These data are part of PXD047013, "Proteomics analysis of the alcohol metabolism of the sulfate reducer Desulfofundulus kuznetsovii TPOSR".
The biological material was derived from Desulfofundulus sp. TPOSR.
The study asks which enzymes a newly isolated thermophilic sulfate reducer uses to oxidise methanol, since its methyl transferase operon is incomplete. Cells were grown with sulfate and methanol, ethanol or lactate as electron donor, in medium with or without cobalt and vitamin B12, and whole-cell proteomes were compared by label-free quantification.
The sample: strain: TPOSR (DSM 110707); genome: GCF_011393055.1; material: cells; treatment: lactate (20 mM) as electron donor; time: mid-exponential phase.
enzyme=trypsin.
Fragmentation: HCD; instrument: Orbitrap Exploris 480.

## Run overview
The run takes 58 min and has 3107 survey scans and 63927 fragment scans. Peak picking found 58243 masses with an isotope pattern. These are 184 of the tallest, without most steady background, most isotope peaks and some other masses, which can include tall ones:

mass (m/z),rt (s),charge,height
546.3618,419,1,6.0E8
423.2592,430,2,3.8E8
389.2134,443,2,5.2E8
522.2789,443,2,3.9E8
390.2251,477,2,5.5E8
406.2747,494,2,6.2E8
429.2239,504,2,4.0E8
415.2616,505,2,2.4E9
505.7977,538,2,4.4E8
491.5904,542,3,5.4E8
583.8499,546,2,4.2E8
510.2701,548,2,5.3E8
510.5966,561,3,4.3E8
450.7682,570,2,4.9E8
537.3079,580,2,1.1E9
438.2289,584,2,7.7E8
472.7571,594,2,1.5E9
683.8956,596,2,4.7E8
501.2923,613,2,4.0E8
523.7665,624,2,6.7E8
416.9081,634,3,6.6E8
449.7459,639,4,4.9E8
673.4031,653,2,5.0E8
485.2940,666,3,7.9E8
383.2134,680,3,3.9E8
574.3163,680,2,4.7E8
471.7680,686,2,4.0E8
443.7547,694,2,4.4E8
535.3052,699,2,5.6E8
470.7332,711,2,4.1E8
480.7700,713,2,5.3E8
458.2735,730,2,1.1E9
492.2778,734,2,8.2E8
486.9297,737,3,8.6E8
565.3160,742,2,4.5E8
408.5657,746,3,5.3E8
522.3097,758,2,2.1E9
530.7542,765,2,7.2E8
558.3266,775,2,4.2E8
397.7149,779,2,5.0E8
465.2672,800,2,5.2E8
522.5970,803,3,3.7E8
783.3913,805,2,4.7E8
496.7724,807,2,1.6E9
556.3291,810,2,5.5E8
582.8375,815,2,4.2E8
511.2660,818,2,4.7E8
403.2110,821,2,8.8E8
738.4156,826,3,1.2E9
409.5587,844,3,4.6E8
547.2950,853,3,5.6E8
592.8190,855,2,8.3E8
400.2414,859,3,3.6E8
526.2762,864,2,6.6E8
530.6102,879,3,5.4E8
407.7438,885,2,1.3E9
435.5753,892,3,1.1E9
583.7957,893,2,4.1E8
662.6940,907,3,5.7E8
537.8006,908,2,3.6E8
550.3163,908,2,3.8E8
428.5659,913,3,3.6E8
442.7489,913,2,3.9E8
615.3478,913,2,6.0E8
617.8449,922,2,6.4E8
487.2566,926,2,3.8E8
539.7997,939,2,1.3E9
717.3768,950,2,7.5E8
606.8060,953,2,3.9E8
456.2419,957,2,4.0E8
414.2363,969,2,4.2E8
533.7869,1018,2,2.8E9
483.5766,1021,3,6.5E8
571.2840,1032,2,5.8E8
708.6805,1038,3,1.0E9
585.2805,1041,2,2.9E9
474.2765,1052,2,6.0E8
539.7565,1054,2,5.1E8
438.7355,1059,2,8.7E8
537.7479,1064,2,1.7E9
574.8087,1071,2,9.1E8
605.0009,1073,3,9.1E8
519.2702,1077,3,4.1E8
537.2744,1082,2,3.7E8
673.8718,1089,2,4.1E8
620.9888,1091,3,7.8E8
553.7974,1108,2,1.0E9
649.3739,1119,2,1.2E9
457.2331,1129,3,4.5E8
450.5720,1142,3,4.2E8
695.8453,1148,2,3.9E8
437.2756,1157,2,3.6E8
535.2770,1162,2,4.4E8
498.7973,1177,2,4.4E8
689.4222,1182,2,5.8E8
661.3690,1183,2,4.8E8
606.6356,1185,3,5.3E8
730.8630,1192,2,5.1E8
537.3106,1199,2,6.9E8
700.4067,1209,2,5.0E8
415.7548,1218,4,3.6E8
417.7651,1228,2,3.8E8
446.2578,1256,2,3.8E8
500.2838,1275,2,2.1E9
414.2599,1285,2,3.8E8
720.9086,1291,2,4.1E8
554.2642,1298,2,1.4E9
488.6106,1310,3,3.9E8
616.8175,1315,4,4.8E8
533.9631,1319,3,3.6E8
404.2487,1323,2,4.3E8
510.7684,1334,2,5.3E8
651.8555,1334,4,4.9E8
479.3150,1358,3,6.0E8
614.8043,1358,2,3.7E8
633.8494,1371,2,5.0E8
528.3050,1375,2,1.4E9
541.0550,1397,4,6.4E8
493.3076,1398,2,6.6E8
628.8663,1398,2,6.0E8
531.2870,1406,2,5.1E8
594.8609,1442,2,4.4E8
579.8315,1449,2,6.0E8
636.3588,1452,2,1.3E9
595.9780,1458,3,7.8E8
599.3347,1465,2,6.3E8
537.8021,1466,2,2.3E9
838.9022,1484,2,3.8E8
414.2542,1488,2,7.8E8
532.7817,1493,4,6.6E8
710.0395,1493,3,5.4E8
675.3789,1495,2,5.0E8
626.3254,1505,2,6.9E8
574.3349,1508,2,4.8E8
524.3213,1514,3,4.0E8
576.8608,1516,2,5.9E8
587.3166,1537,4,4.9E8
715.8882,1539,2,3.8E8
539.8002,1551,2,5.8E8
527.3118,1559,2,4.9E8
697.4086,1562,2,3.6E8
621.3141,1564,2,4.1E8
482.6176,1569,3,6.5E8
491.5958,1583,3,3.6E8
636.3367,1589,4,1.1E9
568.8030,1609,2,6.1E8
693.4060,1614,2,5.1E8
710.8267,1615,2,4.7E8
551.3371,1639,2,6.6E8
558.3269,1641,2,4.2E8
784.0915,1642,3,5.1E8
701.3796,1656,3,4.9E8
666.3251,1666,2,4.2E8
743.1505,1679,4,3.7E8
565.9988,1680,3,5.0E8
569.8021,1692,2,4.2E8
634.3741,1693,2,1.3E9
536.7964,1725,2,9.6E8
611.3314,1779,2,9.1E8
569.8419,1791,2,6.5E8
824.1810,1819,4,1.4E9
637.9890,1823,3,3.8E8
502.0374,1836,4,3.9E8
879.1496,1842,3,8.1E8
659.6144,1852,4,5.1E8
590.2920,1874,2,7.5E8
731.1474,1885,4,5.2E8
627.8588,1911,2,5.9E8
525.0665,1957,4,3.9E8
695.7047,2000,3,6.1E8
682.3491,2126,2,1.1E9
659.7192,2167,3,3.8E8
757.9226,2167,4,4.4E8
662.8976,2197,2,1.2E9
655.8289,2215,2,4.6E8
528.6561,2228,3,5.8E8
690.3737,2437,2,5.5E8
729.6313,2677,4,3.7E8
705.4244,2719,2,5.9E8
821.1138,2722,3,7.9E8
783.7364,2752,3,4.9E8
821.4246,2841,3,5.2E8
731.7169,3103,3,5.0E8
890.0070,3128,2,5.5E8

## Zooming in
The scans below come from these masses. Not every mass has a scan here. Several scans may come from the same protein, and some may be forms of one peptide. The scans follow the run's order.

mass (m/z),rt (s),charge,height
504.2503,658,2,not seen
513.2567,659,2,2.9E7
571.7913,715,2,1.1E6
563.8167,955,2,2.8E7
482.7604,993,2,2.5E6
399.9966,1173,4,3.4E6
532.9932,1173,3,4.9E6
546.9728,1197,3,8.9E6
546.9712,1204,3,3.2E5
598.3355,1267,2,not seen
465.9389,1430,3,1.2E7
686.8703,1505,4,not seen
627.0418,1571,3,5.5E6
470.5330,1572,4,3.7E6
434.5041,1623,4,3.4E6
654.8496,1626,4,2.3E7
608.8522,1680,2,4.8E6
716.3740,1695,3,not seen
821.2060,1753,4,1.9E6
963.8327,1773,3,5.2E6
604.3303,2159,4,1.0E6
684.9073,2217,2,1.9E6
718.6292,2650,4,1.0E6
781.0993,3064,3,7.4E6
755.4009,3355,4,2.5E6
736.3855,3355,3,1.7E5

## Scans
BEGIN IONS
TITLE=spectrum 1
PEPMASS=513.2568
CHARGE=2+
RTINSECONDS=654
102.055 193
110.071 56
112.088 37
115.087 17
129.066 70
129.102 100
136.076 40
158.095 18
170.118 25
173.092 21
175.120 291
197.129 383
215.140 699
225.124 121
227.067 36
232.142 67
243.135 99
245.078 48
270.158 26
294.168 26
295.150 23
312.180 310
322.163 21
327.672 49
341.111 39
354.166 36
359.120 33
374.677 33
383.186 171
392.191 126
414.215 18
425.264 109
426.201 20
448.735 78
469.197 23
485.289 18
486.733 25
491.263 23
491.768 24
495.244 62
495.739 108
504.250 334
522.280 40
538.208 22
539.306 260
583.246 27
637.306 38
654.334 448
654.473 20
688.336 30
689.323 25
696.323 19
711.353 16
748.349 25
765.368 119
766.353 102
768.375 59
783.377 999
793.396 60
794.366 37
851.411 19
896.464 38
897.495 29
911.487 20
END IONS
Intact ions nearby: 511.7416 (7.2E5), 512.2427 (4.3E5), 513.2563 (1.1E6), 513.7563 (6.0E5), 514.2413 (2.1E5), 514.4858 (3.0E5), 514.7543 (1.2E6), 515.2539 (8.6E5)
Match: EIEDNIHR
Posterior probability: 0.99
From: Phosphoglucomutase (SAMN02745219_02185, A0A1M6I1P1, Desulfofundulus thermosubterraneus)
Annotation: 783.377 = y6+, 215.140 = a2+, 654.334 = y5+, 504.250 = precursor-H2O++, 312.180 = y2+, 175.120 = y1+, 539.306 = y4+, 102.055 = a1+, 383.186 = y6-H2O++, 392.191 = y6++, 225.124 = b2-H2O+, 765.368 = y6-H2O+, 425.264 = y3+, 766.353 = y6-NH3+, 243.135 = b2+, 448.735 = y7++, 110.071 = imm H, 327.672 = y5++, 245.078 = internal-ED, 522.280 = y4-NH3+, 341.111 = internal-EDN-H2O, 637.306 = y5-NH3+, 896.464 = y7+, 112.088 = imm R-NH3, 227.067 = internal-ED-H2O, 354.166 = b3-H2O+, 359.120 = internal-EDN, 294.168 = y2-H2O+, 270.158 = y4++, 295.150 = y2-NH3+, 469.197 = b4-H2O+, 426.201 = b7++, 696.323 = b6-H2O+, 158.095 = y1-NH3+

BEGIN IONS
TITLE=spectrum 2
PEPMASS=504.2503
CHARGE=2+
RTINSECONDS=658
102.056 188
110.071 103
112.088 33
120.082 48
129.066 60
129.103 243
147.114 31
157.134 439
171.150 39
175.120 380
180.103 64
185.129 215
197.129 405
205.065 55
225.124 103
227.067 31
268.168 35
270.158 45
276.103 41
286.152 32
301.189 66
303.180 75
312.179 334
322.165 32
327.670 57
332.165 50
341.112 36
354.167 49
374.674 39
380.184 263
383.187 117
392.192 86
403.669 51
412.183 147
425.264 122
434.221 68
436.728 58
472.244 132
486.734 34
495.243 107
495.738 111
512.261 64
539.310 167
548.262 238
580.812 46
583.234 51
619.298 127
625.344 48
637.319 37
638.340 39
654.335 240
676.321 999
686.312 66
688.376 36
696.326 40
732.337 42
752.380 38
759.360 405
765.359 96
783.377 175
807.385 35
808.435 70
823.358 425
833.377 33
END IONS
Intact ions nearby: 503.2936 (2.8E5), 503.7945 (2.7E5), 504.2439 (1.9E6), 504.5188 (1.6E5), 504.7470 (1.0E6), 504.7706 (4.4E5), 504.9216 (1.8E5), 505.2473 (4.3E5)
Against scan 1, the neutral mass is about 18.01 Da lighter. Shared peaks include scan 1's y2+, y3+, y4+, y4++, y5+, y5++, y6+ and y6++. Moved by the same mass: that scan's b2+ to 225.124.
Match: (pyro)-EIEDNIHR
Posterior probability: 0.70
Other candidates: none of these, probability 0.30
From: Phosphoglucomutase (SAMN02745219_02185, A0A1M6I1P1, Desulfofundulus thermosubterraneus), if the peptide is right
Annotation: 197.129 = a2+, 175.120 = y1+, 312.179 = y2+, 654.335 = y5+, 102.056 = imm E, 783.377 = y6+, 539.310 = y4+, 425.264 = y3+, 383.187 = y6-H2O++, 495.738 = precursor-NH3++, 495.243 = precursor-H2O++, 110.071 = imm H, 225.124 = b2+, 765.359 = y6-H2O+, 392.192 = y6++, 327.670 = y5++, 583.234 = b5+, 354.167 = b3+, 270.158 = y4++, 696.326 = b6+, 112.088 = imm R-NH3, 833.377 = b7+

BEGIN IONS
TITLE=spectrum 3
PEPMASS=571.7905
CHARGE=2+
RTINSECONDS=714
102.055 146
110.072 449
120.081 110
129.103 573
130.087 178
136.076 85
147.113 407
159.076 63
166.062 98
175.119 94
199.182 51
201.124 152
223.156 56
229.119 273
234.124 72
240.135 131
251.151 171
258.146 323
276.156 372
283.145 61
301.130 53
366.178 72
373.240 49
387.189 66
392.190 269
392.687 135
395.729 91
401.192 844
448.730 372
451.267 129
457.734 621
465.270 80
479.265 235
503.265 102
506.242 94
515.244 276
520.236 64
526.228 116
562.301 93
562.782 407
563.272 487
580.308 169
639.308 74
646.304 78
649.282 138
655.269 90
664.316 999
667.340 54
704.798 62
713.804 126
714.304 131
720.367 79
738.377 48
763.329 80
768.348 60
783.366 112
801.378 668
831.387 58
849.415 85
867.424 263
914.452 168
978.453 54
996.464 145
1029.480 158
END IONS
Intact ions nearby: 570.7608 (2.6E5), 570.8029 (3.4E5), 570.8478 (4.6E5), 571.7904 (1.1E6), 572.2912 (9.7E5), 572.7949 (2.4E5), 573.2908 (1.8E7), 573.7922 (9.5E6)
Match: no peptide assigned

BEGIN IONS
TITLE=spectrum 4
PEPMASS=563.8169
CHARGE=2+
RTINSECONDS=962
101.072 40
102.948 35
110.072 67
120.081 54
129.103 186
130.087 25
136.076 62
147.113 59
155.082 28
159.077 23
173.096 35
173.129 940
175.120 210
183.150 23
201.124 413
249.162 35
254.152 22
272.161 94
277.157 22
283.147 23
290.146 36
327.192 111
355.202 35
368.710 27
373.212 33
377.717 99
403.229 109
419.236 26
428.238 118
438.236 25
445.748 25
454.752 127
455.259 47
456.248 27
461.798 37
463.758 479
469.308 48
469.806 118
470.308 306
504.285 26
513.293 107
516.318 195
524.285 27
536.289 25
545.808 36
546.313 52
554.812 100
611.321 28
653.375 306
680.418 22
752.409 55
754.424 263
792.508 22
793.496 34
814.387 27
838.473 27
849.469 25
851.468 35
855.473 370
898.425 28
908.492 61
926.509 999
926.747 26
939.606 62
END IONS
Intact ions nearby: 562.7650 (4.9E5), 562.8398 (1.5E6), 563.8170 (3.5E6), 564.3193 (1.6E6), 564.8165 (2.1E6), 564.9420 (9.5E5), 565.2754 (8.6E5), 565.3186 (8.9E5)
Match: TVATTHLLDR
Posterior probability: 0.99
From: Phosphoglucomutase (SAMN02745219_02185, A0A1M6I1P1, Desulfofundulus thermosubterraneus)
Annotation: 926.509 = y8+, 173.129 = a2+, 463.758 = y8++, 201.124 = b2+, 855.473 = y7+, 653.375 = y5+, 754.424 = y6+, 175.120 = y1+, 516.318 = y4+, 454.752 = y8-H2O++, 428.238 = y7++, 327.192 = y5++, 403.229 = y3+, 513.293 = y9++, 554.812 = precursor-H2O++, 377.717 = y6++, 272.161 = b3+, 110.072 = imm H, 908.492 = y8-H2O+, 290.146 = y2+, 355.202 = b4-H2O+, 373.212 = b4+, 611.321 = b6+, 456.248 = b5-H2O+, 368.710 = y6-H2O++, 504.285 = y9-H2O++, 419.236 = y7-H2O++, 254.152 = b3-H2O+

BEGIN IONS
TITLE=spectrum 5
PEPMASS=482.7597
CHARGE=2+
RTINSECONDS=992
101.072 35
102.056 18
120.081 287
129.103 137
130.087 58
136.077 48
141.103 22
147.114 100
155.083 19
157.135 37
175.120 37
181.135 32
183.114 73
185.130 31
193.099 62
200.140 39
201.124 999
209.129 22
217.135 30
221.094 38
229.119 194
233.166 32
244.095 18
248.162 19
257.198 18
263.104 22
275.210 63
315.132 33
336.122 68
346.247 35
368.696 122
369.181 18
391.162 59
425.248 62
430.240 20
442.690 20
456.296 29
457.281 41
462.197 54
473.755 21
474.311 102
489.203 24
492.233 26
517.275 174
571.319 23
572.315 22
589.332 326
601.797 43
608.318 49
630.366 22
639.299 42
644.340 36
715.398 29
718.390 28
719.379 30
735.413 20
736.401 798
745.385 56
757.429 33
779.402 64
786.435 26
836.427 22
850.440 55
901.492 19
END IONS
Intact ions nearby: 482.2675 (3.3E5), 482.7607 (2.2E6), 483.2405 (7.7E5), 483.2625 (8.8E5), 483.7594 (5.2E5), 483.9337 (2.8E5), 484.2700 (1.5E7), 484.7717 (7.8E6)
Match: DLFDQAKK
Posterior probability: 0.99
From: ATP-dependent zinc metalloprotease FtsH (ftsH, A0A1M6DXY9, Desulfofundulus thermosubterraneus)
Annotation: 201.124 = a2+, 736.401 = y6+, 589.332 = y5+, 120.081 = imm F, 229.119 = b2+, 129.103 = y1-H2O+, 474.311 = y4+, 147.114 = y1+, 275.210 = y2+, 425.248 = y7++, 391.162 = internal-FDQ, 130.087 = y1-NH3+, 462.197 = internal-FDQA, 457.281 = y4-NH3+, 200.140 = internal-AK, 346.247 = y3+, 101.072 = imm Q, 315.132 = internal-DQA, 719.379 = y6-NH3+, 456.296 = y4-H2O+, 718.390 = y6-H2O+, 571.319 = y5-H2O+, 263.104 = internal-FD, 572.315 = y5-NH3+, 473.755 = precursor-H2O++, 257.198 = y2-H2O+, 244.095 = internal-DQ

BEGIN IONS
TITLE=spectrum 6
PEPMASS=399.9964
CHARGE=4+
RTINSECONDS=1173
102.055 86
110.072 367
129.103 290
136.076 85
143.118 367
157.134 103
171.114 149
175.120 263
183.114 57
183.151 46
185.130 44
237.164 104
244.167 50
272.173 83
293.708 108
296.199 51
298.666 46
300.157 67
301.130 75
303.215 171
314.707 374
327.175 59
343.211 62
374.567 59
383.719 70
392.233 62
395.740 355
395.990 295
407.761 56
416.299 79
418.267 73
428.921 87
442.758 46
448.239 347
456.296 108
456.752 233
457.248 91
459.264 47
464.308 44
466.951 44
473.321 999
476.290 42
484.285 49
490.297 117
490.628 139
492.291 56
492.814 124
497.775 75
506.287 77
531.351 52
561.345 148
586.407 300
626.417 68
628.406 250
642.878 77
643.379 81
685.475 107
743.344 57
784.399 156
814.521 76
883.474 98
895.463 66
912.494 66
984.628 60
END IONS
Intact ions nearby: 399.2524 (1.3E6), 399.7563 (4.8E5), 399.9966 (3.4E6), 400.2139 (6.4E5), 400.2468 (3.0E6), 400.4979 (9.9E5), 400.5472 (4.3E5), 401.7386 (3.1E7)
Match: KAIYHGLEVIGIKR
Posterior probability: 0.99
From: ATP-dependent 6-phosphofructokinase (pfkA, A0A1M6K6Q3, Desulfofundulus thermosubterraneus)
Annotation: 473.321 = y4+, 143.118 = internal-GL-CO, 110.072 = imm H, 395.740 = precursor-NH3++++, 448.239 = b8-NH3++, 586.407 = y5+, 395.990 = precursor-NH3++++ M+1, 175.120 = y1+, 456.752 = b8++, 303.215 = y2+, 171.114 = internal-GL, 561.345 = y10++, 490.628 = y13+++ M+1, 492.814 = y9++, 490.297 = y13+++, 293.708 = y5++, 456.296 = y4-NH3+, 685.475 = y6+, 237.164 = y4++, 157.134 = internal-AI-CO, 428.921 = y11+++, 102.055 = imm E, 136.076 = imm Y, 643.379 = y11++ M+1, 416.299 = y3+, 642.878 = y11++, 506.287 = b9++, 814.521 = y7+, 301.130 = internal-YH, 497.775 = b9-NH3++, 383.719 = b7-NH3++, 300.157 = internal-GLE, 895.463 = b8-NH3+, 912.494 = b8+, 392.233 = b7++, 984.628 = y9+, 374.567 = y10+++, 327.175 = b6-NH3++, 183.114 = b2-NH3+, 407.761 = y7++, 296.199 = b3-NH3+, 459.264 = b4-NH3+, 298.666 = b5-NH3++, 185.130 = internal-AI, 464.308 = y8++, 476.290 = b4+

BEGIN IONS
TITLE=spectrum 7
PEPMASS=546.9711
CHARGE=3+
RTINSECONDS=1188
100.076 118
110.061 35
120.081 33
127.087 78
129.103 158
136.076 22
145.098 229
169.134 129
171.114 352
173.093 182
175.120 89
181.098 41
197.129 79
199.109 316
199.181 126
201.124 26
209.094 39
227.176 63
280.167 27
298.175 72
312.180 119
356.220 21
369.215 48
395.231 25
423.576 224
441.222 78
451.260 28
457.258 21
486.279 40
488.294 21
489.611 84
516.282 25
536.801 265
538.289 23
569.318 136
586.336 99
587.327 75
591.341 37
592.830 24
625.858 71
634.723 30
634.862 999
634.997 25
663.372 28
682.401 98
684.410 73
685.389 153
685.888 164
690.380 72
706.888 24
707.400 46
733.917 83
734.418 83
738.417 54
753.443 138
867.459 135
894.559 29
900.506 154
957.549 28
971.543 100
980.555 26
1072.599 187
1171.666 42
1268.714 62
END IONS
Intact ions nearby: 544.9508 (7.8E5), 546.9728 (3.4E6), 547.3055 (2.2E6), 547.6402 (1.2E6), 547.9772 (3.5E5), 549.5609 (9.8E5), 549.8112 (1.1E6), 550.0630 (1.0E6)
Match: ATPTPVTAFAIKEHR
Posterior probability: 0.99
From: Phosphoglucomutase (SAMN02745219_02185, A0A1M6I1P1, Desulfofundulus thermosubterraneus)
Annotation: 634.862 = y11++, 171.114 = internal-TP-CO, 199.109 = internal-TP, 536.801 = y9++, 145.098 = a2+, 1072.599 = y9+, 173.093 = b2+, 685.888 = y12++ M+1, 900.506 = y7+, 685.389 = y12++, 753.443 = y6+, 569.318 = y4+, 169.134 = internal-PV-CO, 312.180 = y2+, 971.543 = y8+, 586.336 = y10++, 682.401 = y5+, 175.120 = y1+, 489.611 = y13+++, 734.418 = y13++ M+1, 733.917 = y13++, 197.129 = internal-PV, 441.222 = y3+, 298.175 = internal-TPV, 625.858 = y11-H2O++, 1268.714 = y11+, 369.215 = internal-PVTA, 1171.666 = y10+, 181.098 = internal-TP-H2O, 486.279 = y8++, 591.341 = b12-NH3++, 120.081 = imm F, 280.167 = internal-TPV-H2O, 201.124 = internal-VT, 395.231 = internal-PTPV, 516.282 = internal-PVTAF, 457.258 = y12+++

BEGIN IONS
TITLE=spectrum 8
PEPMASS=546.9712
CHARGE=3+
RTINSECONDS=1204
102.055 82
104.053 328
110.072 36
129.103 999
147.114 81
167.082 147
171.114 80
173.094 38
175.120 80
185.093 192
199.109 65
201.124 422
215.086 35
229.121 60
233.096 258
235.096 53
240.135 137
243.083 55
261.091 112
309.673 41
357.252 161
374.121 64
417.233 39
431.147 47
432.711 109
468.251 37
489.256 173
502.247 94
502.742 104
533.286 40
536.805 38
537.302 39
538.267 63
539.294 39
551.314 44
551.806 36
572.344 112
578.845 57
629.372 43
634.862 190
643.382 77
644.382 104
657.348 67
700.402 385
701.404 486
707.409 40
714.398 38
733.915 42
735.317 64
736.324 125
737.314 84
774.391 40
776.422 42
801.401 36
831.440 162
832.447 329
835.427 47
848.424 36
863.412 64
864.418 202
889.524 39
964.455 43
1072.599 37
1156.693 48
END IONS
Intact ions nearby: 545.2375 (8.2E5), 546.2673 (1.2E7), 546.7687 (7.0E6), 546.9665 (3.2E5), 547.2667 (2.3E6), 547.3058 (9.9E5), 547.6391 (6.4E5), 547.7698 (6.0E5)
Same precursor as scan 7 and at about the same time. Shared peaks include that scan's b2+, y1+, y9+, y9++, y11++ and y13++.
Match: ATPTPVTAFAIKEHR
Posterior probability: 0.90
From: Phosphoglucomutase (SAMN02745219_02185, A0A1M6I1P1, Desulfofundulus thermosubterraneus)
Annotation: 634.862 = y11++, 102.055 = imm E, 175.120 = y1+, 551.314 = y4-H2O+, 733.915 = y13++, 537.302 = y9++ M+1, 173.094 = b2+, 536.805 = y9++, 1072.599 = y9+, 468.251 = b5+, 110.072 = imm H
Likely interfering peptide: EMMGATNPLK, charge 2, m/z 546.27; its peaks: 147.114 = y1+, 261.091 = b2+, 357.252 = y3+, 572.344 = y5+, 643.382 = y6+, 700.402 = y7+

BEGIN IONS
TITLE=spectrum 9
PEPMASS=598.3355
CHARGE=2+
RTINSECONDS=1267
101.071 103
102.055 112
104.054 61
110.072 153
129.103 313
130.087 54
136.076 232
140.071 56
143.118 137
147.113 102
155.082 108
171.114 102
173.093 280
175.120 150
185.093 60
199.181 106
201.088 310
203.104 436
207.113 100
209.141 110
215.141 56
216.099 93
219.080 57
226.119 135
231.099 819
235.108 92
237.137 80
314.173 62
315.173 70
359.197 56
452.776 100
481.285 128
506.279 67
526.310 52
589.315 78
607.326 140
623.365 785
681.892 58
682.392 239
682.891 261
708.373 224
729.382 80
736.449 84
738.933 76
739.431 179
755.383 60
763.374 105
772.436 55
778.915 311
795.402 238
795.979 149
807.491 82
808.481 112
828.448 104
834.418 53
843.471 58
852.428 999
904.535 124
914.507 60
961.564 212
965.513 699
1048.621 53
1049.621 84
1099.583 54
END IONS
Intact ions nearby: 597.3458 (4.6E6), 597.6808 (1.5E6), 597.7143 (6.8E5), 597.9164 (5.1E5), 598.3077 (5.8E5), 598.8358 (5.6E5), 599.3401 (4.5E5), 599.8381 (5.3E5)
Match: YAGPALPHITR
Posterior probability: 0.99
From: Phosphoglucomutase (SAMN02745219_02185, A0A1M6I1P1, Desulfofundulus thermosubterraneus)
Annotation: 623.365 = y5+, 136.076 = imm Y, 961.564 = y9+, 110.072 = imm H, 175.120 = y1+, 226.119 = internal-AGP, 481.285 = y9++, 904.535 = y8+, 207.113 = a2+, 452.776 = y8++, 235.108 = b2+, 736.449 = y6+, 807.491 = y7+, 526.310 = y4+

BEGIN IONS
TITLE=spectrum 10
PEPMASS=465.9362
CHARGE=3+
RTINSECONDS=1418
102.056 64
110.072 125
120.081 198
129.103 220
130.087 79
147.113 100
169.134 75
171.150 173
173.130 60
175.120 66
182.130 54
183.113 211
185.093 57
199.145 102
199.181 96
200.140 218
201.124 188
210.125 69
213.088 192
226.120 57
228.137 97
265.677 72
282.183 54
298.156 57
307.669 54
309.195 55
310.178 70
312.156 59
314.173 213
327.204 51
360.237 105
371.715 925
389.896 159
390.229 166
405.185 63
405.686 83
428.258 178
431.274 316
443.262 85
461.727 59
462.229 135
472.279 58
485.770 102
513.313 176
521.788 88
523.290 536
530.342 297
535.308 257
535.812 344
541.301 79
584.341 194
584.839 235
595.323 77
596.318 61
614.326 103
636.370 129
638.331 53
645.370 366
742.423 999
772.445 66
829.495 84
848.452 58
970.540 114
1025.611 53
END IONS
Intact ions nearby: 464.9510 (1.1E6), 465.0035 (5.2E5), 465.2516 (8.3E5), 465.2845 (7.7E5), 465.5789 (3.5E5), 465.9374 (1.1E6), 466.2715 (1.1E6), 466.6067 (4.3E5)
Match: QVVVDIPDVAGRK
Posterior probability: 0.90
From: ATP-dependent zinc metalloprotease FtsH (ftsH, A0A1M6DXY9, Desulfofundulus thermosubterraneus)
Annotation: 742.423 = y7+, 371.715 = y7++, 523.290 = b5-H2O+, 645.370 = y6+, 535.812 = y10++ M+1, 431.274 = y4+, 530.342 = y5+, 535.308 = y10++, 584.839 = y11++, 129.103 = y1-H2O+, 200.140 = a2+, 314.173 = internal-VVD, 213.088 = internal-PD, 428.258 = y8++, 513.313 = y5-NH3+, 171.150 = internal-VV-CO, 390.229 = y11+++, 636.370 = b6-H2O+, 970.540 = y9+, 360.237 = y3+, 485.770 = y9++, 199.145 = internal-VV, 147.113 = y1+, 228.137 = b2+, 541.301 = b5+, 130.087 = y1-NH3+, 265.677 = y5++, 310.178 = b3-NH3+, 210.125 = b2-H2O+, 596.318 = internal-PDVAGR, 312.156 = internal-PDV, 848.452 = b8-H2O+, 185.093 = internal-PD-CO, 309.195 = b3-H2O+, 327.204 = b3+

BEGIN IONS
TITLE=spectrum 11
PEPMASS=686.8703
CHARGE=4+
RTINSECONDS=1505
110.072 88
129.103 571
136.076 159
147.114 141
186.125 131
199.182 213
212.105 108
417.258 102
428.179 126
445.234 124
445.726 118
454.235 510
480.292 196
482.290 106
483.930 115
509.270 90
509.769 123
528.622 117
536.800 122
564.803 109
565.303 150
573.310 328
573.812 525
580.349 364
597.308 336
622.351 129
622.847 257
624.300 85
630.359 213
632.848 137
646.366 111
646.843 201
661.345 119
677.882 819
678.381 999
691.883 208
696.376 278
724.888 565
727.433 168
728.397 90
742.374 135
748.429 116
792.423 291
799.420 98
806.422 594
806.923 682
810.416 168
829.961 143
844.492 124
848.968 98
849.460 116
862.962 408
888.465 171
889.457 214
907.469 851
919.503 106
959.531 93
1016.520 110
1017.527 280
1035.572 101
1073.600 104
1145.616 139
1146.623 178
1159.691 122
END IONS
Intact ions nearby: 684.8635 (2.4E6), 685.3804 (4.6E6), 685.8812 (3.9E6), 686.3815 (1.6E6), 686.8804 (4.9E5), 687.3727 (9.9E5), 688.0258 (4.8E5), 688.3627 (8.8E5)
Match: KLVSYHEAGHAVVGYLLPNTDPVHK
Posterior probability: 0.90
From: ATP-dependent zinc metalloprotease FtsH (ftsH, A0A1M6DXY9, Desulfofundulus thermosubterraneus)
Annotation: 907.469 = y8+, 806.923 = b15++ M+1, 806.422 = b15++, 129.103 = y1-H2O+, 724.888 = b14++, 454.235 = y8++, 862.962 = b16++, 597.308 = b11++, 696.376 = y6+, 889.457 = y8-H2O+, 646.843 = b12++, 480.292 = y4+, 810.416 = y7+, 136.076 = imm Y, 147.114 = y1+, 428.179 = internal-PNTD, 445.234 = y8-H2O++, 445.726 = y8-NH3++, 919.503 = b17++, 959.531 = b18-NH3++, 110.072 = imm H, 624.300 = internal-PNTDPV

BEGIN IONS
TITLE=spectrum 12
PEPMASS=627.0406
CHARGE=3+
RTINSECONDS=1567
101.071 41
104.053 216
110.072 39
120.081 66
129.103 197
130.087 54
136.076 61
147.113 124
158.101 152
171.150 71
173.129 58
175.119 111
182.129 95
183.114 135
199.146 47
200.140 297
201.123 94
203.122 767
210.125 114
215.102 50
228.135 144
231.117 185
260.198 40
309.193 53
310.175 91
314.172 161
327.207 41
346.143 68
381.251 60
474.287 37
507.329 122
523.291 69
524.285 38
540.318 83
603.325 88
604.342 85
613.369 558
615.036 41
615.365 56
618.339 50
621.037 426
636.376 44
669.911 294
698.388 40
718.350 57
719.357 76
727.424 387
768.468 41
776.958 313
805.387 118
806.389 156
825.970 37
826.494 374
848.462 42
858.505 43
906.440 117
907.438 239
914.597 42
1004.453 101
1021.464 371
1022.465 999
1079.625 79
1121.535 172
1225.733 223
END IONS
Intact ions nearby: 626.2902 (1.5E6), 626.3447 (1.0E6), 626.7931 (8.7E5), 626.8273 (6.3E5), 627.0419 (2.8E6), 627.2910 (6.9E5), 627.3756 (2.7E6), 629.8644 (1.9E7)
Against scan 10, this peptide measures about 483.31 Da heavier. The peaks in common include that scan's b2+, b3+ and y1+. Moved by the same mass, divided by the ion's charge: scan 10's y5++ to 507.329 (y9++ here), y7+ to 1225.733 (y11+ here), y7++ to 613.369 (y11++ here), y8++ to 669.911 (y12++ here), y9++ to 727.424 (y13++ here).
Match: QVVVDIPDVAGRKEILK
Posterior probability: 0.99
From: ATP-dependent zinc metalloprotease FtsH (ftsH, A0A1M6DXY9, Desulfofundulus thermosubterraneus)
Annotation: 613.369 = y11++, 621.037 = precursor-H2O+++, 727.424 = y13++, 826.494 = y15++, 776.958 = y14++, 200.140 = a2+, 669.911 = y12++, 1225.733 = y11+, 129.103 = y1-H2O+, 314.172 = internal-VVD, 228.135 = b2+, 147.113 = y1+, 507.329 = y9++, 210.125 = b2-H2O+, 310.175 = b3-NH3+, 171.150 = internal-VV-CO, 523.291 = b5-H2O+, 130.087 = y1-NH3+, 309.193 = b3-H2O+, 215.102 = internal-VD, 199.146 = internal-VV, 636.376 = b6-H2O+, 848.462 = b8-H2O+, 327.207 = b3+, 101.071 = a1+, 260.198 = y2+
Likely interfering peptide: MVDTSDEWIR, charge 2, m/z 626.29; its peaks: 175.119 = y1+, 231.117 = b2+, 346.143 = b3+, 474.287 = y3+, 603.325 = y4+, 718.350 = y5+, 805.387 = y6+, 906.440 = y7+, 1021.464 = y8+

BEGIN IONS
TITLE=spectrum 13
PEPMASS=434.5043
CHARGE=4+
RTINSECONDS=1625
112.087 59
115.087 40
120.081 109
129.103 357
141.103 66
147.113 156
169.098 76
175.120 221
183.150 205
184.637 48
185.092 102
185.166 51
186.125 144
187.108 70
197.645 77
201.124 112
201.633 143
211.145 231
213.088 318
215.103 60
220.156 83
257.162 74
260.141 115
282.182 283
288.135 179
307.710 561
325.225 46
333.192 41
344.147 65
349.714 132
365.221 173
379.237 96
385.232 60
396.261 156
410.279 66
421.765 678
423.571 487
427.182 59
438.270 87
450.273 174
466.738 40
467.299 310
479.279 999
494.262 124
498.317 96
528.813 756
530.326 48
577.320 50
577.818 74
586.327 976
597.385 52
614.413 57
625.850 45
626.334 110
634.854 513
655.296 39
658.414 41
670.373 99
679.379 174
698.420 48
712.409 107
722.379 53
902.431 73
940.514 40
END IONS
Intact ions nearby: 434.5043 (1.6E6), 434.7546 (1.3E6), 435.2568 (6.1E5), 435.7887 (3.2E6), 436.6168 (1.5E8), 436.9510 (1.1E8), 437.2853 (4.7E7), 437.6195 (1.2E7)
Match: GKPLAPDVDLDVLARR
Posterior probability: 0.98
From: ATP-dependent zinc metalloprotease FtsH (ftsH, A0A1M6DXY9, Desulfofundulus thermosubterraneus)
Annotation: 479.279 = y8++, 586.327 = y10++, 528.813 = y9++, 421.765 = y7++, 307.710 = y5++, 634.854 = y11++, 423.571 = y11+++, 213.088 = internal-PD, 467.299 = b5+, 282.182 = internal-PLA, 211.145 = internal-PL, 175.120 = y1+, 183.150 = internal-PL-CO, 679.379 = b7+, 450.273 = b5-NH3+, 365.221 = y6++, 396.261 = b4+, 186.125 = b2+, 201.633 = y3++, 494.262 = internal-PLAPD, 626.334 = y11-NH3++, 712.409 = y6-NH3+, 185.092 = internal-PD-CO, 670.373 = y12++, 379.237 = b4-NH3+, 498.317 = y4-NH3+, 169.098 = b2-NH3+, 577.818 = y10-NH3++, 187.108 = internal-DV-CO, 410.279 = internal-KPLA, 344.147 = internal-DLD, 385.232 = y3-NH3+, 215.103 = internal-DV, 427.182 = internal-PDVD, 112.087 = imm R-NH3, 614.413 = y5+, 597.385 = y5-NH3+, 577.320 = y10-H2O++, 625.850 = y11-H2O++, 655.296 = internal-PDVDLD

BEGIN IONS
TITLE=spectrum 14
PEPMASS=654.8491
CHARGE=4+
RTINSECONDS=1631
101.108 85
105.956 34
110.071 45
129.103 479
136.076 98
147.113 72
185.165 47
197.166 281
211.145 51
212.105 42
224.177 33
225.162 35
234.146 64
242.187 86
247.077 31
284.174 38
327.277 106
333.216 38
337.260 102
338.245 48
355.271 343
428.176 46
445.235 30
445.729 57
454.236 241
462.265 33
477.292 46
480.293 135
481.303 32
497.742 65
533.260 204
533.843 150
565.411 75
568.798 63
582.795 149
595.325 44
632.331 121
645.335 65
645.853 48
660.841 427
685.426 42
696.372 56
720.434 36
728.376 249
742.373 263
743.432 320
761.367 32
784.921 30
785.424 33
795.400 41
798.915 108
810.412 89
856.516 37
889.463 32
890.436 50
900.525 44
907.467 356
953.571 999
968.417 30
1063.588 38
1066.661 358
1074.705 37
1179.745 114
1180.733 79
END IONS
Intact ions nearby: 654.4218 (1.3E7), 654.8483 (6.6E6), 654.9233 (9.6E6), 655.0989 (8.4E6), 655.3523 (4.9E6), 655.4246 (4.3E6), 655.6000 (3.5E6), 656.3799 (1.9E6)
Compared with scan 11, this peptide measures about 128.08 Da lighter. Recurring here: that scan's y1+, y4+, y6+, y7+, y8+ and y8++. Moved by the same mass, divided by the ion's charge: scan 11's b11++ to 533.260 (b10++ here), b12++ to 582.795 (b11++ here), b14++ to 660.841 (b13++ here), b15++ to 742.373 (b14++ here), b16++ to 798.915 (b15++ here).
Match: LVSYHEAGHAVVGYLLPNTDPVHK
Posterior probability: 0.99
From: ATP-dependent zinc metalloprotease FtsH (ftsH, A0A1M6DXY9, Desulfofundulus thermosubterraneus)
Annotation: 129.103 = y1-H2O+, 660.841 = b13++, 907.467 = y8+, 742.373 = b14++, 454.236 = y8++, 533.260 = b10++, 582.795 = b11++, 480.293 = y4+, 632.331 = b12++, 798.915 = b15++, 136.076 = imm Y, 810.412 = y7+, 101.108 = imm K, 147.113 = y1+, 497.742 = b9++, 696.372 = y6+, 890.436 = y8-NH3+, 185.165 = a2+, 428.176 = internal-PNTD, 110.071 = imm H, 595.325 = y5+, 284.174 = y2+, 889.463 = y8-H2O+, 445.235 = y8-H2O++
Likely interfering peptide: KILPIPAIEVSK, charge 2, m/z 654.42; its peaks: 234.146 = y2+, 242.187 = b2+, 333.216 = y3+, 355.271 = b3+, 565.411 = b5+, 743.432 = y7+, 856.516 = y8+, 953.571 = y9+, 1066.661 = y10+, 1179.745 = y11+

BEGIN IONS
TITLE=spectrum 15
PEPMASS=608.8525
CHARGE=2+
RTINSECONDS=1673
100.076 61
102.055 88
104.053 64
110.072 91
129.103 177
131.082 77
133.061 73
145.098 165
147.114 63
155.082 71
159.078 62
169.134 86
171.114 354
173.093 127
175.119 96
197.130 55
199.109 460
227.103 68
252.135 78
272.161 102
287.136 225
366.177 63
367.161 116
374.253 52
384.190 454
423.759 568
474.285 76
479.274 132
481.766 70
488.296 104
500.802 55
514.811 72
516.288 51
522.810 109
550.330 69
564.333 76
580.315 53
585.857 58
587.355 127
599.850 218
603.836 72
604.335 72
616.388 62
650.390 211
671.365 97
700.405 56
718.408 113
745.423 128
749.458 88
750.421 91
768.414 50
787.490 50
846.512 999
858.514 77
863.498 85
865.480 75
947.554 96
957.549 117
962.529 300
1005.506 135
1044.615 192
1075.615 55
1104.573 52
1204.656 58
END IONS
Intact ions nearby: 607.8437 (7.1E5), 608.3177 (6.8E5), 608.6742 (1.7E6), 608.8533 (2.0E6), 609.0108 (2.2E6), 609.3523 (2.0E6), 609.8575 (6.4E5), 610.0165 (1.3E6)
Against scan 7, the neutral mass is about 422.20 Da lighter. Shared peaks include that scan's b2+. Moved by the same mass, divided by the ion's charge: scan 7's y4+ to 147.114 (y1+ here), y9+ to 650.390 (y6+ here), y10+ to 749.458 (y7+ here), y11+ to 846.512 (y8+ here), y11++ to 423.759 (y8++ here).
Match: ATPTPVTAFAIK
Posterior probability: 0.99
From: Phosphoglucomutase (SAMN02745219_02185, A0A1M6I1P1, Desulfofundulus thermosubterraneus)
Annotation: 846.512 = y8+, 423.759 = y8++, 599.850 = precursor-H2O++, 650.390 = y6+, 1044.615 = y10+, 129.103 = y1-H2O+, 145.098 = a2+, 173.093 = b2+, 522.810 = y10++, 272.161 = internal-VTA, 947.554 = y9+, 749.458 = y7+, 252.135 = b3-H2O+, 564.333 = y11-H2O++, 474.285 = y9++, 155.082 = b2-H2O+, 147.114 = y1+, 516.288 = internal-PVTAF

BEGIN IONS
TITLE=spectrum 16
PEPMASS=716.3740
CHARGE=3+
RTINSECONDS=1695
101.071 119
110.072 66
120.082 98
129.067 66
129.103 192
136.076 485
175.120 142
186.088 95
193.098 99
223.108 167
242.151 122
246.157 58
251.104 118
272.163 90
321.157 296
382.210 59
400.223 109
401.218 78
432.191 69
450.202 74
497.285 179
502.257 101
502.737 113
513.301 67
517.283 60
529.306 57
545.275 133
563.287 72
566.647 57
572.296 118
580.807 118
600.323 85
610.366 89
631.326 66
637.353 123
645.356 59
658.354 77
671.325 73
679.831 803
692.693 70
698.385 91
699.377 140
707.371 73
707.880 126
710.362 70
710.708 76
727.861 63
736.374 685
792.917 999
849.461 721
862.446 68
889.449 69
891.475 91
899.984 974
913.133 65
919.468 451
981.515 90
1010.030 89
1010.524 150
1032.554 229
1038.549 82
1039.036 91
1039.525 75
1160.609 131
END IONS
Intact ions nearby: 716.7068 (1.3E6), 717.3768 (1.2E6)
Match: AGGYTLLLPKEDRYYMTR
Posterior probability: 0.99
From: ATP-dependent zinc metalloprotease FtsH (ftsH, A0A1M6DXY9, Desulfofundulus thermosubterraneus)
Annotation: 792.917 = y12++, 899.984 = y14++, 679.831 = y10++, 849.461 = y13++, 736.374 = y11++, 136.076 = imm Y, 1010.524 = y16++ M+1, 175.120 = y1+, 699.377 = b13-NH3++, 545.275 = b6-H2O+, 101.071 = a2+, 502.737 = y7++, 186.088 = b3+, 891.475 = y14-NH3++, 981.515 = y15++, 1010.030 = y16++, 658.354 = b7-H2O+, 450.202 = b5+, 671.325 = y10-NH3++, 563.287 = b6+, 710.362 = precursor-H2O+++, 692.693 = y17+++, 889.449 = y6+, 432.191 = b5-H2O+, 862.446 = b15-NH3++, 129.067 = b2+, 727.861 = y11-NH3++

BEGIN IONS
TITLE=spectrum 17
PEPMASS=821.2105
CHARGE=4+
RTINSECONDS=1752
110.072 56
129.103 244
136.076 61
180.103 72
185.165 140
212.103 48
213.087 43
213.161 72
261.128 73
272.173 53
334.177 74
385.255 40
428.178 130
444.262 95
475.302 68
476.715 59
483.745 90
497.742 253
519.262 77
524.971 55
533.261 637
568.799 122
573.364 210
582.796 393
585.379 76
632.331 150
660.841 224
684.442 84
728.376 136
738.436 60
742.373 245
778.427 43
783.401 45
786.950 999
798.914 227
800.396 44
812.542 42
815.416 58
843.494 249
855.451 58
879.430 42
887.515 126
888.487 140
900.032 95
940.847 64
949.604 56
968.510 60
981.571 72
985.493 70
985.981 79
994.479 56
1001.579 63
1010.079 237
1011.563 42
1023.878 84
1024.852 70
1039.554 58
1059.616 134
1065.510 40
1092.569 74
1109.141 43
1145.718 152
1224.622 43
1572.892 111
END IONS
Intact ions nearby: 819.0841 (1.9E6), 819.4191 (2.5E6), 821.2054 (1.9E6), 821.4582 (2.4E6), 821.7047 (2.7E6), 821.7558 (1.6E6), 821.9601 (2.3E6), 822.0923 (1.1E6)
Relative to scan 14, this peptide measures about 665.45 Da heavier. Recurring here: that scan's b9++, b10++, b11++, b12++, b13++, b14++ and b15++. Moved by the same mass, divided by the ion's charge: that scan's y1+ to 812.542 (y7+ here), y2+ to 949.604 (y8+ here), y4+ to 1145.718 (y10+ here), y8+ to 1572.892 (y14+ here), y8++ to 786.950 (y14++ here).
Match: LVSYHEAGHAVVGYLLPNTDPVHKVSIIPR
Posterior probability: 0.90
From: ATP-dependent zinc metalloprotease FtsH (ftsH, A0A1M6DXY9, Desulfofundulus thermosubterraneus)
Annotation: 786.950 = y14++, 533.261 = b10++, 582.796 = b11++, 497.742 = b9++, 843.494 = y15++, 742.373 = b14++, 1010.079 = y18++, 798.914 = b15++, 660.841 = b13++, 573.364 = y10++, 1145.718 = y10+, 632.331 = b12++, 185.165 = a2+, 1059.616 = y19++, 428.178 = internal-PNTD, 1572.892 = y14+, 900.032 = y16++, 1023.878 = y28+++, 684.442 = y6+, 585.379 = y5+, 334.177 = internal-GYL, 213.161 = b2+, 981.571 = y17++, 475.302 = y8++, 136.076 = imm Y, 855.451 = b16++, 994.479 = b9+, 110.072 = imm H, 949.604 = y8+, 524.971 = y14+++, 272.173 = y2+, 212.103 = internal-PN, 800.396 = b7+, 1109.141 = y20++, 213.087 = internal-DP, 812.542 = y7+, 1065.510 = b10+, 385.255 = y3+

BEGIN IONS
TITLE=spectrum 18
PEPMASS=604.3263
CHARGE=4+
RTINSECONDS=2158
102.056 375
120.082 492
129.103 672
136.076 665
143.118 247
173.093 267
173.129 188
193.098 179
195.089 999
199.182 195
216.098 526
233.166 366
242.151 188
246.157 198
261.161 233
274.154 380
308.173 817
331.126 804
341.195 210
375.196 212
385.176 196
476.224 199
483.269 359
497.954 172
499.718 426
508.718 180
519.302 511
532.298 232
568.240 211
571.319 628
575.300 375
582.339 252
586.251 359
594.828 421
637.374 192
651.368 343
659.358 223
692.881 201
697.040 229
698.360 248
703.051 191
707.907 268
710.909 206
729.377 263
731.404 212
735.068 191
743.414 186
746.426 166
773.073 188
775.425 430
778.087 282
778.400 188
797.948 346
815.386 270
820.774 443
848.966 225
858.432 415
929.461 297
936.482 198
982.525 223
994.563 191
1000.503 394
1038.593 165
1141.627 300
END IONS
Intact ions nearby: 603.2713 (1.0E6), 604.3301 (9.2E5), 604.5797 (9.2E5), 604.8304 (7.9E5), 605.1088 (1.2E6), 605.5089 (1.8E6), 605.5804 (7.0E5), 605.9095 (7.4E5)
Match: GHIPEKDGILAGLLAAEM(ox)VAAHGK
Posterior probability: 0.90
From: Phosphoglucomutase (SAMN02745219_02185, A0A1M6I1P1, Desulfofundulus thermosubterraneus)
Annotation: 195.089 = b2+, 308.173 = b3+, 129.103 = y1-H2O+, 594.828 = b12++, 1000.503 = y10+, 102.056 = imm E, 483.269 = y5+, 651.368 = b13++, 929.461 = y9+, 707.907 = b14++, 729.377 = y7+, 582.339 = y6+, 341.195 = y3+, 703.051 = y21+++, 242.151 = internal-LAG

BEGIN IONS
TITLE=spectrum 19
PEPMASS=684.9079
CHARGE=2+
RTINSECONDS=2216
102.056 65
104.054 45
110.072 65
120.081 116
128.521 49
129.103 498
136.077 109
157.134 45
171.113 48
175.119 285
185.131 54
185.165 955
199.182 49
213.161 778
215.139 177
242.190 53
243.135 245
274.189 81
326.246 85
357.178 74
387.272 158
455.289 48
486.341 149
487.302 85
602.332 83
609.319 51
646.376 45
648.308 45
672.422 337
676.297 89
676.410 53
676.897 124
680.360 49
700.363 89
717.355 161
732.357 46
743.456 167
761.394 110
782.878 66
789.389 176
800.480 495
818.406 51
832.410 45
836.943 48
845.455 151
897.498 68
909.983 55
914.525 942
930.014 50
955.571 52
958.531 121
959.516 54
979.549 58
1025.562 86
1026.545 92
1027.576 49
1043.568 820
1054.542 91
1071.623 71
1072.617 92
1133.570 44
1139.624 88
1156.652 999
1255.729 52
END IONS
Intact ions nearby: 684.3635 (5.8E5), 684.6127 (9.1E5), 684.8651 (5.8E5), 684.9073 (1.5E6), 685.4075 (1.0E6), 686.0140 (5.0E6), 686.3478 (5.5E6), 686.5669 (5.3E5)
Match: LVLENGAWVLVR
Posterior probability: 0.99
From: Phosphoglucomutase (SAMN02745219_02185, A0A1M6I1P1, Desulfofundulus thermosubterraneus)
Annotation: 1156.652 = y10+, 185.165 = a2+, 914.525 = y8+, 1043.568 = y9+, 213.161 = b2+, 800.480 = y7+, 672.422 = y5+, 175.119 = y1+, 243.135 = internal-LE, 215.139 = internal-LE-CO, 743.456 = y6+, 387.272 = y3+, 486.341 = y4+, 1026.545 = y9-NH3+, 1139.624 = y10-NH3+, 1025.562 = y9-H2O+, 326.246 = b3+, 274.189 = y2+, 357.178 = internal-LEN, 897.498 = y8-NH3+, 102.056 = imm E, 1255.729 = y11+, 680.360 = b7-NH3+, 455.289 = b4+
Likely interfering peptide: RPDGSYIKFDENAAVIIKDDKSPR, charge 4, m/z 684.36; its peaks: 487.302 = y4+, 602.332 = y5+, 717.355 = y6+, 789.389 = b7+, 845.455 = y7+, 958.531 = y8+, 1071.623 = y9+

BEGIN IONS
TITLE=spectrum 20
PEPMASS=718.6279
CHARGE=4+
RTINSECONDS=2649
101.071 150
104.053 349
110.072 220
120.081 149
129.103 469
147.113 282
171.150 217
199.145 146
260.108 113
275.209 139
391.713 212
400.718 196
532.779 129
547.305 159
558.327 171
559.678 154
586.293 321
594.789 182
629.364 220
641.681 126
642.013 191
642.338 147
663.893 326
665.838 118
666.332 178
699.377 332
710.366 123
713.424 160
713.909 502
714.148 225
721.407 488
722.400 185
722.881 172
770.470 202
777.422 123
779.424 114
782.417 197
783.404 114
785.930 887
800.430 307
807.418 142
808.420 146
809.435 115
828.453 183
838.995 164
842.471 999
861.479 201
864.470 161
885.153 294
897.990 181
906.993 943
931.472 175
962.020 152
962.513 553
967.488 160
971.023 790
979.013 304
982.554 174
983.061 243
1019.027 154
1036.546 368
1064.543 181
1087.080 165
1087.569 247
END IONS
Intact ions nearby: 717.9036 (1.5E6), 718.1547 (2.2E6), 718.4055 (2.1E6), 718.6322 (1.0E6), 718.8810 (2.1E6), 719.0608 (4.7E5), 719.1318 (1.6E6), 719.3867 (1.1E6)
Match: NNKTQITMQELEDSIERVIAGPEKK
Posterior probability: 0.99
From: ATP-dependent zinc metalloprotease FtsH (ftsH, A0A1M6DXY9, Desulfofundulus thermosubterraneus)
Annotation: 842.471 = y15++, 906.993 = y16++, 785.930 = y14++, 971.023 = y17++, 962.513 = y17-NH3++, 721.407 = y13++, 129.103 = y1-H2O+, 1036.546 = y18++, 104.053 = imm M, 699.377 = b6+, 663.893 = y12++, 586.293 = b5+, 800.430 = b7+, 147.113 = y1+, 629.364 = y6+, 391.713 = b7-H2O++, 782.417 = b7-H2O+, 400.718 = b7++, 594.789 = b10++, 897.990 = y16-H2O++, 931.472 = b8+, 558.327 = y5+, 962.020 = y17-H2O++, 101.071 = imm Q, 275.209 = y2+, 777.422 = y14-NH3++, 783.404 = b7-NH3+, 260.108 = internal-MQ

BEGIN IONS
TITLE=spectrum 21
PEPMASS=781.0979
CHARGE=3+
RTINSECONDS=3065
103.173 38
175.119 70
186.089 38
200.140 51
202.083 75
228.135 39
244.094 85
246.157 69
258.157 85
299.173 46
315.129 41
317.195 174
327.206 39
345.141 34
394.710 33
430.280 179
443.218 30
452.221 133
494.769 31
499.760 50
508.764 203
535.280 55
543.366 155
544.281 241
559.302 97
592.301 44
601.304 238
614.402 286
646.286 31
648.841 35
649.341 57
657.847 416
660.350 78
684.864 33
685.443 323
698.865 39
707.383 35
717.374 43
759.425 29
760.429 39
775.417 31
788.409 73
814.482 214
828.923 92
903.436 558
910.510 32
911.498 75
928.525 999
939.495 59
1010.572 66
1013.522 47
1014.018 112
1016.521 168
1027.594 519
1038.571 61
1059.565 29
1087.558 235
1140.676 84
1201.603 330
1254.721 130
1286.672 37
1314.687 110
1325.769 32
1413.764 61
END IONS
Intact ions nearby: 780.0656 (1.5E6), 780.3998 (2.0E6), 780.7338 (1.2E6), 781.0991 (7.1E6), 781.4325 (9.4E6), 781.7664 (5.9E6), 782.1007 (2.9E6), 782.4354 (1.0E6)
Match: RTPGFTGADLANLVNEAALLAAR
Posterior probability: 0.99
From: ATP-dependent zinc metalloprotease FtsH (ftsH, A0A1M6DXY9, Desulfofundulus thermosubterraneus)
Annotation: 928.525 = y9+, 903.436 = b9+, 1027.594 = y10+, 657.847 = b13++, 1201.603 = b12+, 685.443 = y7+, 614.402 = y6+, 544.281 = b11++, 601.304 = b12++, 1087.558 = b11+, 814.482 = y8+, 508.764 = b10++, 430.280 = y4+, 317.195 = y3+, 1016.521 = b10+, 543.366 = y5+, 452.221 = b9++, 1254.721 = y12+, 1314.687 = b13+, 559.302 = b5+, 828.923 = b16++, 258.157 = b2+, 244.094 = internal-NE, 1140.676 = y11+, 660.350 = b6+, 911.498 = y9-NH3+, 788.409 = b8+, 175.119 = y1+, 246.157 = y2+, 1010.572 = y10-NH3+, 1413.764 = b14+, 535.280 = b11-H2O++, 200.140 = internal-NL-CO, 499.760 = b10-H2O++, 299.173 = internal-LAN, 592.301 = b12-H2O++, 717.374 = b7+, 315.129 = internal-NEA, 327.206 = internal-NLV, 698.865 = b14-NH3++, 228.135 = internal-NL, 186.089 = internal-AN, 648.841 = b13-H2O++, 707.383 = b14++, 345.141 = internal-TGAD, 394.710 = b8++, 910.510 = y9-H2O+, 1325.769 = y13+, 775.417 = precursor-NH3+++, 443.218 = b9-H2O++, 1059.565 = a11+

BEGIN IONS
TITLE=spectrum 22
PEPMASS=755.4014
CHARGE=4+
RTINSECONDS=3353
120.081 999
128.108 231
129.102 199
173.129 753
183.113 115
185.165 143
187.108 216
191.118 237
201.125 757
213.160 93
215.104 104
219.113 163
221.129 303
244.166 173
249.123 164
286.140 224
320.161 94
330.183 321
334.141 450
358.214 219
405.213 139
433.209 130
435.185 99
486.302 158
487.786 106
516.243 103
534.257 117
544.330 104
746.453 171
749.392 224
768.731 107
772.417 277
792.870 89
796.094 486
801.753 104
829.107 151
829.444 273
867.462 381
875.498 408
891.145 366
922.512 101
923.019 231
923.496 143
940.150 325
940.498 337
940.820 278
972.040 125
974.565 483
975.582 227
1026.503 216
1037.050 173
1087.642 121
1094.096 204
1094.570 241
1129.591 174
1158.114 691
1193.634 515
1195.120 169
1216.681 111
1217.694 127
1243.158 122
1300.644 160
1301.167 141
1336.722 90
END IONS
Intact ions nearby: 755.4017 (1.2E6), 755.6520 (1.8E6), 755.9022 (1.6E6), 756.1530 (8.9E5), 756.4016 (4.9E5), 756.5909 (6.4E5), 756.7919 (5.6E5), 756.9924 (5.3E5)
Match: no reliable match

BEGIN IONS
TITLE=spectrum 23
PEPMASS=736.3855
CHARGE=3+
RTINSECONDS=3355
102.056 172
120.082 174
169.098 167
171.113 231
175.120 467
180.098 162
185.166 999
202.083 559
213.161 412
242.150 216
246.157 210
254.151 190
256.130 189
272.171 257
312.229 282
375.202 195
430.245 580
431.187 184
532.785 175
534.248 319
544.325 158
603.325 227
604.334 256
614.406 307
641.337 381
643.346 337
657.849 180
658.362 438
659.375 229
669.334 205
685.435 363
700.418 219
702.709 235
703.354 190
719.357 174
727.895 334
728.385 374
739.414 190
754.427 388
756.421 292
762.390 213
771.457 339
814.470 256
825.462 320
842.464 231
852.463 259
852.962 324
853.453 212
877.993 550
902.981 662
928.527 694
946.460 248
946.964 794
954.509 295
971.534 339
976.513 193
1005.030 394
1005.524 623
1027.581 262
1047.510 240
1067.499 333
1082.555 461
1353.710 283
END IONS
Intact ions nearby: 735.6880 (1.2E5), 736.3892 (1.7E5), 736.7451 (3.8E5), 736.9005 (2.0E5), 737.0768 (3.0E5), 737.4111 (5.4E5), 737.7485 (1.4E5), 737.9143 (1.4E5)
Compared with scan 21, the neutral mass is about 134.14 Da lighter. Shared peaks include that scan's y1+, y2+, y6+, y7+, y8+, y9+ and y10+.
Match: TPGFTGADLANLVNEAALLAAR with a sodium ion in place of a proton (+21.982 Da) (unlocalised)
Posterior probability: 0.90
From: ATP-dependent zinc metalloprotease FtsH (ftsH, A0A1M6DXY9, Desulfofundulus thermosubterraneus)
Annotation: 928.527 = y9+, 902.981 = y18++, 1005.524 = y20++ M+1, 175.120 = y1+, 1005.030 = y20++, 685.435 = y7+, 852.962 = y17++ M+1, 614.406 = y6+, 1027.581 = y10+, 852.463 = y17++, 814.470 = y8+, 702.709 = y21+++, 171.113 = a2+, 246.157 = y2+, 976.513 = y19++, 256.130 = b3+, 120.082 = imm F, 102.056 = imm E

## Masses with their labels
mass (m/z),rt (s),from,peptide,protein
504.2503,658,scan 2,(pyro)-EIEDNIHR (uncertain),"Phosphoglucomutase (A0A1M6I1P1), if the peptide is right"
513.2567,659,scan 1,EIEDNIHR,Phosphoglucomutase (A0A1M6I1P1)
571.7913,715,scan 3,unknown,-
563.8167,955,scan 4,TVATTHLLDR,Phosphoglucomutase (A0A1M6I1P1)
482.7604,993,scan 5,DLFDQAKK,ftsH
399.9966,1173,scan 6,KAIYHGLEVIGIKR,pfkA
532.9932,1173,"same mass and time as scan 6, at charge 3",KAIYHGLEVIGIKR,pfkA
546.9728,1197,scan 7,ATPTPVTAFAIKEHR,Phosphoglucomutase (A0A1M6I1P1)
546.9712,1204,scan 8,ATPTPVTAFAIKEHR,Phosphoglucomutase (A0A1M6I1P1)
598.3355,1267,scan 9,YAGPALPHITR,Phosphoglucomutase (A0A1M6I1P1)
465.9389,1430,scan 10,QVVVDIPDVAGRK,ftsH
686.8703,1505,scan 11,KLVSYHEAGHAVVGYLLPNTDPVHK,ftsH
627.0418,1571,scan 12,QVVVDIPDVAGRKEILK,ftsH
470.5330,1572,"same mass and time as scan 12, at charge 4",QVVVDIPDVAGRKEILK,ftsH
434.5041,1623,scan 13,GKPLAPDVDLDVLARR,ftsH
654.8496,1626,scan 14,LVSYHEAGHAVVGYLLPNTDPVHK,ftsH
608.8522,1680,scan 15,ATPTPVTAFAIK,Phosphoglucomutase (A0A1M6I1P1)
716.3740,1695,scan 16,AGGYTLLLPKEDRYYMTR,ftsH
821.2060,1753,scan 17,LVSYHEAGHAVVGYLLPNTDPVHKVSIIPR,ftsH
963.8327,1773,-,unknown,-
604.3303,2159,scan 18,GHIPEKDGILAGLLAAEM(ox)VAAHGK,Phosphoglucomutase (A0A1M6I1P1)
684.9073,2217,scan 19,LVLENGAWVLVR,Phosphoglucomutase (A0A1M6I1P1)
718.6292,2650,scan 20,NNKTQITMQELEDSIERVIAGPEKK,ftsH
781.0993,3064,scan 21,RTPGFTGADLANLVNEAALLAAR,ftsH
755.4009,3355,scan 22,unknown,-
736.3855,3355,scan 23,TPGFTGADLANLVNEAALLAAR + a sodium ion in place of a proton (+21.982 Da) (site open),ftsH

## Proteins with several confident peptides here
- Scans 1, 4, 7, 8, 9, 15, 18 and 19: 7 peptides of Phosphoglucomutase (SAMN02745219_02185, A0A1M6I1P1, Desulfofundulus thermosubterraneus). These scans cover residues 80-94, 119-137, 293-302, 344-367 and 428-439 of its 472 residues. Scan 2 may belong here too.
- Scans 5, 10, 11, 12, 13, 14, 16, 17, 20, 21 and 23: 11 peptides of ATP-dependent zinc metalloprotease FtsH (ftsH, A0A1M6DXY9, Desulfofundulus thermosubterraneus). These scans cover residues 242-249, 323-339, 344-406, 416-446 and 449-466 of its 610 residues.